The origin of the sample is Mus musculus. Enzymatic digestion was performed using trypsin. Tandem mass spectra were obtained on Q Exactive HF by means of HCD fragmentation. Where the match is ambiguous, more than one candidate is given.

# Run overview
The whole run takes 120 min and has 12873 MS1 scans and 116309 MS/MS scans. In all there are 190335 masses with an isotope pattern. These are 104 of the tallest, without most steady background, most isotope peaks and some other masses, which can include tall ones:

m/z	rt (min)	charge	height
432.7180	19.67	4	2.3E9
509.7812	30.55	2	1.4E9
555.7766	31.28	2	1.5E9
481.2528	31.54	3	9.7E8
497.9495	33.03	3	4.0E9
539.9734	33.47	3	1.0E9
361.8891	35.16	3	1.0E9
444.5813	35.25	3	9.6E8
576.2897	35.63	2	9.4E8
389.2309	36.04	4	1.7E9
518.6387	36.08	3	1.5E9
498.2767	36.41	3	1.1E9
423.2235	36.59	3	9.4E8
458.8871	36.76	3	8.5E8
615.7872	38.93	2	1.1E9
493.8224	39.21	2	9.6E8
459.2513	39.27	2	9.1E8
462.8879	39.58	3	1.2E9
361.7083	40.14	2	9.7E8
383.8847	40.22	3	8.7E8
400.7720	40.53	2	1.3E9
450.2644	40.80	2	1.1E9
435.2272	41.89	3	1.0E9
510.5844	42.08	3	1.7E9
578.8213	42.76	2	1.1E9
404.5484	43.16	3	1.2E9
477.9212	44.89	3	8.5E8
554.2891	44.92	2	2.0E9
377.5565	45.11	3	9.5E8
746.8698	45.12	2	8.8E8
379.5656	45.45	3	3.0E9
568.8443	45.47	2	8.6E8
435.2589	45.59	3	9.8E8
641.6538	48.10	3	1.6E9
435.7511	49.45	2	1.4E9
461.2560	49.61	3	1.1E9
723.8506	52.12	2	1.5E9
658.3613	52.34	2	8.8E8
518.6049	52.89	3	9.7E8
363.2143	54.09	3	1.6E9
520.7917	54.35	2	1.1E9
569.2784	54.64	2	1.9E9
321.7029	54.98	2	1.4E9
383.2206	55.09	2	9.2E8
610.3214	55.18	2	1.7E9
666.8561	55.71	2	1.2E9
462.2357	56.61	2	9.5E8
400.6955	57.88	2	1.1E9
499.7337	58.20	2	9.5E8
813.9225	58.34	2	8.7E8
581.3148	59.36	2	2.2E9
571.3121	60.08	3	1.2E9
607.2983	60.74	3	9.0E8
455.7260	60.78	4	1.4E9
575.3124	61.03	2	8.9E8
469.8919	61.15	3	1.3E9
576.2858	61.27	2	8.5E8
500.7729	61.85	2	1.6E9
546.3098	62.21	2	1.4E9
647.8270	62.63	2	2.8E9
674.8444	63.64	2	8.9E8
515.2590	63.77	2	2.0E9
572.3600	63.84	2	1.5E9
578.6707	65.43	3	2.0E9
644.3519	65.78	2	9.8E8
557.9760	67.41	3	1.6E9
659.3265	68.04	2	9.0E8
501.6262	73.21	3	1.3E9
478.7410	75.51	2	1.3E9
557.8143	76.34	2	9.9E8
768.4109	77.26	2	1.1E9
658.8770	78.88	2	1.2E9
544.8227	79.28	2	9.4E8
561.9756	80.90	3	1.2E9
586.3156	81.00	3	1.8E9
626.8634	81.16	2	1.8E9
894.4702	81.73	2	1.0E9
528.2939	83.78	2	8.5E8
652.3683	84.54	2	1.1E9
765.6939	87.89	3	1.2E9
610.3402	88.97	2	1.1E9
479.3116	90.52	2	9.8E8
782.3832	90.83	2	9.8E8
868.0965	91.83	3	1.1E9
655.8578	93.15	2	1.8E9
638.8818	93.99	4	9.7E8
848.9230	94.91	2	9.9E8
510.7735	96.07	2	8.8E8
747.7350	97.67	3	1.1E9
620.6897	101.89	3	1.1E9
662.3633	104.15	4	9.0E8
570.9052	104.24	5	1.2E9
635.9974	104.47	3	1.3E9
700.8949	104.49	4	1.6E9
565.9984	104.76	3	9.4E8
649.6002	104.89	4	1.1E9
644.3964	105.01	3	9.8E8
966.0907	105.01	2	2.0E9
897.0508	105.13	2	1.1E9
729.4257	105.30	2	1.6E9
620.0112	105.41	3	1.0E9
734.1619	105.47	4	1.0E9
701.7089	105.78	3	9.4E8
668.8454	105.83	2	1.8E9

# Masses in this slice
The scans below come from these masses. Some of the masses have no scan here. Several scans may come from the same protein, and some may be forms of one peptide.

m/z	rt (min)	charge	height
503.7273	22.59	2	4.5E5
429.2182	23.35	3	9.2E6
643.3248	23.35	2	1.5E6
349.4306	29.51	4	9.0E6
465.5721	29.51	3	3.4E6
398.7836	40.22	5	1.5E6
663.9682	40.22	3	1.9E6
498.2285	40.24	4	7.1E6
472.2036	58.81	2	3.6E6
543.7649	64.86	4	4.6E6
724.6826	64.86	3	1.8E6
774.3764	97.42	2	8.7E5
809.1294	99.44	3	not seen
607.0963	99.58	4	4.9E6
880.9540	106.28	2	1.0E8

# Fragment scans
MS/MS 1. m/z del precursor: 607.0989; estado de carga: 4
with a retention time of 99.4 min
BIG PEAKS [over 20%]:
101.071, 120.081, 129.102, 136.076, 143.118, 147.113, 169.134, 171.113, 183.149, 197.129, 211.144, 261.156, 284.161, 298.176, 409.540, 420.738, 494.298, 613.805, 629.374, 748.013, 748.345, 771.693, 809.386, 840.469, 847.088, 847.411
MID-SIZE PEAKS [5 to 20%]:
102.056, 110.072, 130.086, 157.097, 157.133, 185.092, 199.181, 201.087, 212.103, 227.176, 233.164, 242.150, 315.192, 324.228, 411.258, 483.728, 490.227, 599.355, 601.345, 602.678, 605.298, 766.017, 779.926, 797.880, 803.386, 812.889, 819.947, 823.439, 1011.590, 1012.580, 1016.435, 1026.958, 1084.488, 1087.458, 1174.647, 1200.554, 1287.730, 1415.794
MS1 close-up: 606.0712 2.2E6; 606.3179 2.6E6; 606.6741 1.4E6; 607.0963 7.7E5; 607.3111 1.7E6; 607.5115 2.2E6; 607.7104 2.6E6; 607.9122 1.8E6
Suggested sequence: AVAEVLVRTIEYLQPNPASRAK
ID confidence: 0.60
Also possible: none of these 0.40
Assigned peaks: 147.11 [y_1] | 629.37 [y_6] | 315.19 [y_6 2+] | 840.47 [y_8] | 420.74 [y_8 2+] | 171.11 [b_2] | 242.15 [b_3] | 129.10 [y_1-H2O] | 130.09 [y_1-NH3] | 823.44 [y_8-NH3] | 143.12 [a_2] | 101.07 [imm Q] | 102.06 [imm E] | 136.08 [imm Y]

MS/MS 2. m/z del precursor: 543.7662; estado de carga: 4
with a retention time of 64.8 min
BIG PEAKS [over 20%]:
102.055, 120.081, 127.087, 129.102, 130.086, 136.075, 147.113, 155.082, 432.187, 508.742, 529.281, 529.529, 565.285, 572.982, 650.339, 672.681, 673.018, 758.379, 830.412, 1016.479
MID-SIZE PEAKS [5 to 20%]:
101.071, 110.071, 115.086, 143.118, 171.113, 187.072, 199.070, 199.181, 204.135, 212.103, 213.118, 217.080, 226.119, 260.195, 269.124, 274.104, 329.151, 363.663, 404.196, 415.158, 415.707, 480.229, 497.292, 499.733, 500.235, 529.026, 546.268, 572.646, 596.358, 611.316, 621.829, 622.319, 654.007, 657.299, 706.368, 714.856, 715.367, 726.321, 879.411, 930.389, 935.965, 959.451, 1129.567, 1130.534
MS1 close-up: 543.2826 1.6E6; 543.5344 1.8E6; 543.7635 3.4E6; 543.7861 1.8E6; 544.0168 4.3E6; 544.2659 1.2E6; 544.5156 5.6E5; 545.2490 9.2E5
Suggested sequence: NPGYPQSEGLLGECMVRHGK
ID confidence: 0.98
Also possible: n/a
Assigned peaks: 147.11 [y_1] | 204.14 [y_2] | 497.29 [y_4] | 596.36 [y_5] | 830.41 [y_7] | 415.71 [y_7 2+] | 959.45 [y_8] | 480.23 [y_8 2+] | 1016.48 [y_9] | 508.74 [y_9 2+] | 1129.57 [y_10] | 565.29 [y_10 2+] | 621.83 [y_11 2+] | 650.34 [y_12 2+] | 714.86 [y_13 2+] | 758.38 [y_14 2+] | 212.10 [b_2] | 269.12 [b_3] | 432.19 [b_4] | 657.30 [b_6] | 930.39 [b_9] | 129.10 [y_1-H2O] | 130.09 [y_1-NH3] | 499.73 [y_9-H2O 2+] | 500.24 [y_9-NH3 2+] | 415.16 [b_4-NH3] | 726.32 [b_7-H2O] | 404.20 [a_4] | 127.09 [int. PG-CO] | 143.12 [int. GL-CO] | 155.08 [int. PG] | 171.11 [int. GL] | 187.07 [int. EG] | 199.07 [int. SE-H2O] | 217.08 [int. SE] | 226.12 [int. PQ] | 274.10 [int. SEG] | 101.07 [imm Q] | 102.06 [imm E] | 110.07 [imm H] | 136.08 [imm Y]

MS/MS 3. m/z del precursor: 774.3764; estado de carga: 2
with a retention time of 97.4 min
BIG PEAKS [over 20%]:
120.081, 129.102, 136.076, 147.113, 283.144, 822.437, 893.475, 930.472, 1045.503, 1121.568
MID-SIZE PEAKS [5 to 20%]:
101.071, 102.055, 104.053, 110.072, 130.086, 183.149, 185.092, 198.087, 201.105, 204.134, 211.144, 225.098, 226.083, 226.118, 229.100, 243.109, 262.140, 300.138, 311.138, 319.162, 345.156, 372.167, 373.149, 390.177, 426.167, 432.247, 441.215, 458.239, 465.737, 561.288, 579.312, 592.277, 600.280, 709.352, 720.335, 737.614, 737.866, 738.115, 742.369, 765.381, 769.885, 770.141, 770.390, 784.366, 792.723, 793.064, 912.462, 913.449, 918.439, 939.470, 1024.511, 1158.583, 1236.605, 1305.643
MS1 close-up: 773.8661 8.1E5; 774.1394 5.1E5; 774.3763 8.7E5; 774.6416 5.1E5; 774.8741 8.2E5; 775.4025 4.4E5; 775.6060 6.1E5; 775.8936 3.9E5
Suggested sequence: QNFIDPLQNLCDK
ID confidence: 0.90
Also possible: n/a
Assigned peaks: 147.11 [y_1] | 262.14 [y_2] | 592.28 [y_5] | 720.34 [y_6] | 930.47 [y_8] | 465.74 [y_8 2+] | 1045.50 [y_9] | 1158.58 [y_10] | 1305.64 [y_11] | 243.11 [b_2] | 390.18 [b_3] | 129.10 [y_1-H2O] | 130.09 [y_1-NH3] | 912.46 [y_8-H2O] | 913.45 [y_8-NH3] | 225.10 [b_2-H2O] | 226.08 [b_2-NH3] | 372.17 [b_3-H2O] | 373.15 [b_3-NH3] | 600.28 [b_5-H2O] | 101.07 [a_1] | 765.38 [prec-H2O 2+] | 183.15 [int. PL-CO] | 211.14 [int. PL] | 120.08 [imm F]
Likely interfering peptide: FYDPMAGSVFLDGK/2 at m/z 773.86, with 204.13 [y_2] | 311.14 [b_2] | 319.16 [y_3] | 426.17 [b_3] | 432.25 [y_4] | 579.31 [y_5] | 822.44 [y_8] | 893.48 [y_9] | 1024.51 [y_10] | 1121.57 [y_11]

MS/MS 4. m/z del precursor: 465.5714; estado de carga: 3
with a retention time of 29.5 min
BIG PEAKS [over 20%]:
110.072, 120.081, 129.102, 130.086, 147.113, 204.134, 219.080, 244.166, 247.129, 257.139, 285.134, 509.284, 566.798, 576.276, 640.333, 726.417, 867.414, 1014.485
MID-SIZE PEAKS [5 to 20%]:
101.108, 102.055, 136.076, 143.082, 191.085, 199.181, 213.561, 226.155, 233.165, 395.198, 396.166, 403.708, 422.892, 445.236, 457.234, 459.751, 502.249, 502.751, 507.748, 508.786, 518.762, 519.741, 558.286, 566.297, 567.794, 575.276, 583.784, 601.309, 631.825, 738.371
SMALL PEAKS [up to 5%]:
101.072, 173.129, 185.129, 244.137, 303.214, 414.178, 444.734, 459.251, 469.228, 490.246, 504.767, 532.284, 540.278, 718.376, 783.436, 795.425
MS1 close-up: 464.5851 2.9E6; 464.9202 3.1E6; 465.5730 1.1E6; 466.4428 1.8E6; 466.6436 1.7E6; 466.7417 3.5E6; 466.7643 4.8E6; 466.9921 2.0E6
Suggested sequence: HFEHVRMVDPK
ID confidence: 0.99
Also possible: n/a
Assigned peaks: 147.11 [y_1] | 244.17 [y_2] | 285.13 [b_2] | 414.18 [b_3] | 403.71 [b_6 2+] | 469.23 [b_7 2+] | 518.76 [b_8 2+] | 576.28 [b_9 2+] | 129.10 [y_1-H2O] | 130.09 [y_1-NH3] | 226.16 [y_2-H2O] | 396.17 [b_3-H2O] | 395.20 [b_6-NH3 2+] | 257.14 [a_2] | 502.25 [int. RMVD] | 101.11 [imm K] | 102.06 [imm E] | 110.07 [imm H] | 120.08 [imm F]

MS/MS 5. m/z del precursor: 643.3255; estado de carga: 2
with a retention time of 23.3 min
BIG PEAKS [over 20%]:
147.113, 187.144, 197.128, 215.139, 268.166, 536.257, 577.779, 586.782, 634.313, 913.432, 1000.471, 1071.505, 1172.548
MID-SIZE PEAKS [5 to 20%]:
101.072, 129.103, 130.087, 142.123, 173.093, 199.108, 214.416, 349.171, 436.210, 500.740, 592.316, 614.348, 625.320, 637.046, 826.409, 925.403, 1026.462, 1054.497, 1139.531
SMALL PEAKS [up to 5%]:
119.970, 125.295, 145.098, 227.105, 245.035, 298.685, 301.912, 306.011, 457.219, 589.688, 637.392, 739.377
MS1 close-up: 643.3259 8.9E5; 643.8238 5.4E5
Suggested sequence: ITASSSFRSSDK
ID confidence: 0.99
Also possible: n/a
Assigned peaks: 147.11 [y_1] | 349.17 [y_3] | 436.21 [y_4] | 592.32 [y_5] | 739.38 [y_6] | 826.41 [y_7] | 913.43 [y_8] | 457.22 [y_8 2+] | 1000.47 [y_9] | 500.74 [y_9 2+] | 1071.51 [y_10] | 536.26 [y_10 2+] | 1172.55 [y_11] | 586.78 [y_11 2+] | 215.14 [b_2] | 1139.53 [b_11] | 129.10 [y_1-H2O] | 130.09 [y_1-NH3] | 1054.50 [y_10-NH3] | 577.78 [y_11-H2O 2+] | 197.13 [b_2-H2O] | 268.17 [b_3-H2O] | 187.14 [a_2] | 634.31 [prec-H2O 2+] | 145.10 [int. TA-CO] | 173.09 [int. TA]

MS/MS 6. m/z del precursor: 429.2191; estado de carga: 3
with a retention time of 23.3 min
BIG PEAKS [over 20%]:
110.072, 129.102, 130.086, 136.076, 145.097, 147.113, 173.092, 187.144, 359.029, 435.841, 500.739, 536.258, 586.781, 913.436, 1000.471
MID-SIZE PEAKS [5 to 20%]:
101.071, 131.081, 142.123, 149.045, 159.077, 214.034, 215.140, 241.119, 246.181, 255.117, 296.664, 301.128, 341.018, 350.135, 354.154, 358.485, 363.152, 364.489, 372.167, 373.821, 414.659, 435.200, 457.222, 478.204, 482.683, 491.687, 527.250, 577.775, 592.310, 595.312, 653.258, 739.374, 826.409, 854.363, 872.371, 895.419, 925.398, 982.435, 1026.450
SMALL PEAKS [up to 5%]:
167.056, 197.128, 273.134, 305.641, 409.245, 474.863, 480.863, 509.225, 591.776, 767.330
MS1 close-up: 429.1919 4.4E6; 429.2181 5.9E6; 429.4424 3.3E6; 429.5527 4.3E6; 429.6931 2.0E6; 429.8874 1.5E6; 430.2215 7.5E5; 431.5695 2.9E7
Same neutral mass as scan 5, in a different charge state and at about the same time. Recurring here: scan 5's y_6, y_7, y_8, y_8 2+, y_9, y_9 2+, y_10 2+ and y_11 2+.
Suggested sequence: ITASSSFRSSDK
ID confidence: 0.99
Also possible: n/a
Assigned peaks: 147.11 [y_1] | 592.31 [y_5] | 739.37 [y_6] | 826.41 [y_7] | 913.44 [y_8] | 457.22 [y_8 2+] | 1000.47 [y_9] | 500.74 [y_9 2+] | 536.26 [y_10 2+] | 586.78 [y_11 2+] | 215.14 [b_2] | 129.10 [y_1-H2O] | 130.09 [y_1-NH3] | 527.25 [y_10-H2O 2+] | 577.78 [y_11-H2O 2+] | 197.13 [b_2-H2O] | 187.14 [a_2]

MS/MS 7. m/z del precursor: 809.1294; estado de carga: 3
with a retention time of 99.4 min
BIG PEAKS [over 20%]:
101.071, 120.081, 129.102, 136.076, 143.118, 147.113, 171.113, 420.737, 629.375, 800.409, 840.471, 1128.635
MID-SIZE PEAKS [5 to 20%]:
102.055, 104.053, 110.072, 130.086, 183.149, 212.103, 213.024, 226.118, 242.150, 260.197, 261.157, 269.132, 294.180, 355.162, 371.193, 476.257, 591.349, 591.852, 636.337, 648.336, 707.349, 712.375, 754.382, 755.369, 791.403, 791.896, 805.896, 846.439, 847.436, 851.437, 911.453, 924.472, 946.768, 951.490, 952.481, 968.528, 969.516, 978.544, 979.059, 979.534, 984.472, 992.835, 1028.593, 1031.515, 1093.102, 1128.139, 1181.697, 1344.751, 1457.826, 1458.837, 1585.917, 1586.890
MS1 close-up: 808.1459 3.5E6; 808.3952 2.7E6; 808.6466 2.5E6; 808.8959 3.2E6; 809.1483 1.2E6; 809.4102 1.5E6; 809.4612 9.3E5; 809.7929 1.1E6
Suggested sequence: AVAEVLVRTIEYLQPNPASRAK
ID confidence: 0.90
Also possible: n/a
Assigned peaks: 147.11 [y_1] | 629.38 [y_6] | 840.47 [y_8] | 420.74 [y_8 2+] | 968.53 [y_9] | 978.54 [y_17 2+] | 1128.14 [y_20 2+] | 171.11 [b_2] | 242.15 [b_3] | 371.19 [b_4] | 1181.70 [b_11] | 591.35 [b_11 2+] | 1344.75 [b_12] | 1457.83 [b_13] | 1585.92 [b_14] | 129.10 [y_1-H2O] | 130.09 [y_1-NH3] | 951.49 [y_9-NH3] | 476.26 [y_9-NH3 2+] | 143.12 [a_2] | 212.10 [int. PN] | 226.12 [int. QP] | 101.07 [imm Q] | 102.06 [imm E] | 136.08 [imm Y] | 591.85 [b_11 2+ iso1] | 1128.64 [y_20 2+ iso1] | 1458.84 [b_13 iso1]

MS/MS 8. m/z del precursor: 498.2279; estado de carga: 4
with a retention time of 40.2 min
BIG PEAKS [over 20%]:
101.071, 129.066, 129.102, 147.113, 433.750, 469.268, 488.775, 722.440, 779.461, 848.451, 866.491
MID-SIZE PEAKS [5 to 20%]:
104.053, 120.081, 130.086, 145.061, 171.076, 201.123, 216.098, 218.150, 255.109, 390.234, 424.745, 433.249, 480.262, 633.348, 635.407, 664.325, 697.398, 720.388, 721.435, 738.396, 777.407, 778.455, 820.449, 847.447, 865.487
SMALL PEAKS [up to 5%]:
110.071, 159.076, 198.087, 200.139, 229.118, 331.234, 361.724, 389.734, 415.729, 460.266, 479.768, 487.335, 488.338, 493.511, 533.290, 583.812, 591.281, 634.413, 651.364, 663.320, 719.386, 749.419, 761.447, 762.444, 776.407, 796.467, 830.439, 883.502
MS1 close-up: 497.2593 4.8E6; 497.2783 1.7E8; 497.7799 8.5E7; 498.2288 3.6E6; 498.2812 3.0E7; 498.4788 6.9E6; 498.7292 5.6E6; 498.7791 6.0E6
Suggested sequence: MDAEFGHDSGFEVRHQK
ID confidence: 0.60
Also possible: none of these 0.40
Assigned peaks: 147.11 [y_1] | 129.10 [y_1-H2O] | 130.09 [y_1-NH3] | 101.07 [imm Q] | 104.05 [imm M] | 110.07 [imm H] | 120.08 [imm F]

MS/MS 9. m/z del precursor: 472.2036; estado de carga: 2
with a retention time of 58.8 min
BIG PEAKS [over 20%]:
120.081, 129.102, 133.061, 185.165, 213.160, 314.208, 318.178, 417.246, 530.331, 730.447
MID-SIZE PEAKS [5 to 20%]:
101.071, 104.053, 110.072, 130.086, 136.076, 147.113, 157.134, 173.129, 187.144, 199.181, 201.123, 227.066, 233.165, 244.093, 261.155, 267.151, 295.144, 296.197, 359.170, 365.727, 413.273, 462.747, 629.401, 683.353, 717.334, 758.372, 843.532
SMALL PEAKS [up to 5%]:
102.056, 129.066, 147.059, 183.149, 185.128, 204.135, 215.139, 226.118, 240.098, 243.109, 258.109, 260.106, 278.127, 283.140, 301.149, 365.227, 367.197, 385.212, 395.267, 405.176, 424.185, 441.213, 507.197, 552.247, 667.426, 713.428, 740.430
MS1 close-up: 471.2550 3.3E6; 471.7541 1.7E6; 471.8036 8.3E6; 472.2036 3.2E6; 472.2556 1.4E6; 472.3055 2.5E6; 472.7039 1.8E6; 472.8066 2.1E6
Suggested sequence: FFEQMQN
ID confidence: 0.80
Also possible: none of these 0.20
Assigned peaks: 133.06 [y_1] | 295.14 [b_2] | 424.19 [b_3] | 552.25 [b_4] | 243.11 [y_2-H2O] | 244.09 [y_2-NH3] | 267.15 [a_2] | 101.07 [imm Q] | 102.06 [imm E] | 104.05 [imm M] | 120.08 [imm F]
Likely interfering peptide: VITVLVGNK/2 at m/z 471.80, with 147.11 [y_1] | 213.16 [b_2] | 261.16 [y_2] | 314.21 [b_3] | 318.18 [y_3] | 413.27 [b_4] | 417.25 [y_4] | 530.33 [y_5] | 629.40 [y_6] | 730.45 [y_7] | 843.53 [y_8]

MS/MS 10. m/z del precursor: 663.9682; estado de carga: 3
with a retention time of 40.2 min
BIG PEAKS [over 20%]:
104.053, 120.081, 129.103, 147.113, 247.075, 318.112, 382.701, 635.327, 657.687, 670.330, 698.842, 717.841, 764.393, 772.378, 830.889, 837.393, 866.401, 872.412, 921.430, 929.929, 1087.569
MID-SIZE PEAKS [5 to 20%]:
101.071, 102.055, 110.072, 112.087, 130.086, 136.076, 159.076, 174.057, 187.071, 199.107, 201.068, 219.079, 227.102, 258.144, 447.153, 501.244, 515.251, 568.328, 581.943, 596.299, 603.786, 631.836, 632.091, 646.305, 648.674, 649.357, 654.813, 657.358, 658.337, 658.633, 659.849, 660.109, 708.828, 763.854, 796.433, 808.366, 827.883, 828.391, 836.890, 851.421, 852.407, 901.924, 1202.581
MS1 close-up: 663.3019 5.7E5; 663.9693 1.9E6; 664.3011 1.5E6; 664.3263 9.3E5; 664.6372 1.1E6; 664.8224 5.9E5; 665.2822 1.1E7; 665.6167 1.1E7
Suggested sequence: MDAEFGHDSGFEVRHQK
ID confidence: 0.99
Also possible: n/a
Assigned peaks: 147.11 [y_1] | 568.33 [y_4] | 796.43 [y_6] | 1087.57 [y_9] | 1202.58 [y_10] | 670.33 [y_11 2+] | 698.84 [y_12 2+] | 772.38 [y_13 2+] | 836.89 [y_14 2+] | 872.41 [y_15 2+] | 581.94 [y_15 3+] | 929.93 [y_16 2+] | 247.08 [b_2] | 318.11 [b_3] | 447.15 [b_4] | 129.10 [y_1-H2O] | 130.09 [y_1-NH3] | 258.14 [y_2-NH3] | 763.85 [y_13-NH3 2+] | 827.88 [y_14-H2O 2+] | 828.39 [y_14-NH3 2+] | 921.43 [y_16-NH3 2+] | 219.08 [a_2] | 159.08 [int. DA-CO] | 187.07 [int. DA] | 101.07 [imm Q] | 102.06 [imm E] | 104.05 [imm M] | 110.07 [imm H] | 112.09 [imm R-NH3] | 120.08 [imm F] | 837.39 [y_14 2+ iso1]

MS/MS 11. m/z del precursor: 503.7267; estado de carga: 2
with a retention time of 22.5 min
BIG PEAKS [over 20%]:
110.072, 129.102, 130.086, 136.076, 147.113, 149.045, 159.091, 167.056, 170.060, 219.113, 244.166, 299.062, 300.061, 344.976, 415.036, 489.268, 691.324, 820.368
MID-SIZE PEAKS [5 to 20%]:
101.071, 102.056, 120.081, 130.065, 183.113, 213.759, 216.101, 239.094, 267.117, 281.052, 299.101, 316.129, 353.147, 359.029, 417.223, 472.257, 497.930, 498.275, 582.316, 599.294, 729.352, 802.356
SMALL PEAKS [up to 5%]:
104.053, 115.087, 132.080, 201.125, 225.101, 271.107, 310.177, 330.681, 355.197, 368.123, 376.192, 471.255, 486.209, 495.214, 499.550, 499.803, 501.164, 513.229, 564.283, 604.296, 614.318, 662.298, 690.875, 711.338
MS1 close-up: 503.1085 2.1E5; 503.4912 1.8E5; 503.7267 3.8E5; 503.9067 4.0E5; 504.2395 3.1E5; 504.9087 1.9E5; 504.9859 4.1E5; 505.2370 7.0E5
Suggested sequence: WESDPSGTK
ID confidence: 0.95
Also possible: n/a
Assigned peaks: 147.11 [y_1] | 489.27 [y_5] | 604.30 [y_6] | 691.32 [y_7] | 820.37 [y_8] | 316.13 [b_2] | 129.10 [y_1-H2O] | 130.09 [y_1-NH3] | 471.26 [y_5-H2O] | 802.36 [y_8-H2O] | 495.21 [prec-NH3 2+] | 102.06 [imm E] | 159.09 [imm W]

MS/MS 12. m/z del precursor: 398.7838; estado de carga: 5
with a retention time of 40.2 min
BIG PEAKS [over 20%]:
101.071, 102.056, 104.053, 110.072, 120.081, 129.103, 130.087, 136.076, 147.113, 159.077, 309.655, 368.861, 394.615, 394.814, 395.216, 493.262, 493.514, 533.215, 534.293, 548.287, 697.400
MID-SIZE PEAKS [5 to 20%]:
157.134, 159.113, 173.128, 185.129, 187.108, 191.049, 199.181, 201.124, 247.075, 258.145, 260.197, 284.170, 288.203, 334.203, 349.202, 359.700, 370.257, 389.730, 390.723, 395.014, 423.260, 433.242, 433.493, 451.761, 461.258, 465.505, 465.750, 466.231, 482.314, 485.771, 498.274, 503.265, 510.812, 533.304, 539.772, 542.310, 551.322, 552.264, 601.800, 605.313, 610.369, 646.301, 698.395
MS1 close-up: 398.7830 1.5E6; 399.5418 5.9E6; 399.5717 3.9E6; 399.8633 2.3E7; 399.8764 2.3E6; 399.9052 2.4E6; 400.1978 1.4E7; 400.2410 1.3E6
Suggested sequence: MDAEFGHDSGFEVRHQK
ID confidence: 0.90
Also possible: n/a
Assigned peaks: 147.11 [y_1] | 334.20 [y_5 2+] | 601.80 [y_10 2+] | 466.23 [y_12 3+] | 247.08 [b_2] | 129.10 [y_1-H2O] | 130.09 [y_1-NH3] | 258.15 [y_2-NH3] | 101.07 [imm Q] | 102.06 [imm E] | 104.05 [imm M] | 110.07 [imm H] | 120.08 [imm F]

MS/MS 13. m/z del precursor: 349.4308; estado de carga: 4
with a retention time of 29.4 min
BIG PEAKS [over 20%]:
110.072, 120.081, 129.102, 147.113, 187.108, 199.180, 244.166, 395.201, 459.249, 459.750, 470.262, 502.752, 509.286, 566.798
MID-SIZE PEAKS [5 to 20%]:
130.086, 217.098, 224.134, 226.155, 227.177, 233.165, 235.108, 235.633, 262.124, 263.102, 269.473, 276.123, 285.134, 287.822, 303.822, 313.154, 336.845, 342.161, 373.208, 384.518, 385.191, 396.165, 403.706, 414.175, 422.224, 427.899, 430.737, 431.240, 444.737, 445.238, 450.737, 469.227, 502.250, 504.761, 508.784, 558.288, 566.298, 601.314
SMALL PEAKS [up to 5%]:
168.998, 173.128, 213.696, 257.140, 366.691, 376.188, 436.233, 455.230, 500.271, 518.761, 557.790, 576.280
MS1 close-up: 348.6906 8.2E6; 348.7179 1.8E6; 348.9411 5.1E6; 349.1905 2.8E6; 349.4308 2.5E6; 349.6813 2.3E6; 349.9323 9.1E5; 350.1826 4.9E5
The same neutral mass as scan 4, at another charge and at about the same time. Recurring here: that scan's b_2, b_3, b_6 2+, b_7 2+, b_8 2+, b_9 2+, y_1 and y_2.
Suggested sequence: HFEHVRMVDPK
ID confidence: 0.99
Also possible: n/a
Assigned peaks: 147.11 [y_1] | 244.17 [y_2] | 373.21 [y_6 2+] | 285.13 [b_2] | 414.18 [b_3] | 276.12 [b_4 2+] | 403.71 [b_6 2+] | 269.47 [b_6 3+] | 469.23 [b_7 2+] | 313.15 [b_7 3+] | 518.76 [b_8 2+] | 576.28 [b_9 2+] | 384.52 [b_9 3+] | 129.10 [y_1-H2O] | 130.09 [y_1-NH3] | 226.16 [y_2-H2O] | 342.16 [y_3-NH3] | 396.17 [b_3-H2O] | 257.14 [a_2] | 110.07 [imm H] | 120.08 [imm F]

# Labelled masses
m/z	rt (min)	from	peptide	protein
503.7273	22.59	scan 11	WESDPSGTK	App
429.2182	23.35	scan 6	ITASSSFRSSDK	Sh3gl1
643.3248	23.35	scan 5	ITASSSFRSSDK	Sh3gl1
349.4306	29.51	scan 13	HFEHVRMVDPK	App
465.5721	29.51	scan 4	HFEHVRMVDPK	App
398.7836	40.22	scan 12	MDAEFGHDSGFEVRHQK	App
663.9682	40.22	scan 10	MDAEFGHDSGFEVRHQK	App
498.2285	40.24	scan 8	MDAEFGHDSGFEVRHQK (uncertain)	App, if the peptide is right
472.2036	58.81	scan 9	FFEQMQN (uncertain)	App, if the peptide is right
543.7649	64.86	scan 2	NPGYPQSEGLLGECMVRHGK	Sh3gl1
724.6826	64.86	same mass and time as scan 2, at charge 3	NPGYPQSEGLLGECMVRHGK	Sh3gl1
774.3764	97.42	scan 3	QNFIDPLQNLCDK	Sh3gl1
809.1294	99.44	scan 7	AVAEVLVRTIEYLQPNPASRAK	Sh3gl1
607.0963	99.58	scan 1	AVAEVLVRTIEYLQPNPASRAK (uncertain)	Sh3gl1, if the peptide is right
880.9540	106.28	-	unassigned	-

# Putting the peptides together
- Scans 2, 3, 5, 6 and 7: 4 peptides of Endophilin-A2 (Sh3gl1, Q62419). These scans cover residues 46-67, 83-102, 137-149 and 283-294 of its 368 residues. Scan 1 may belong here too.
- Scans 4, 10, 11, 12 and 13: 3 peptides of Amyloid-beta precursor protein (App, P12023). These scans cover residues 52-60, 511-521 and 671-687 of its 770 residues. Scans 8 and 9 may belong here too.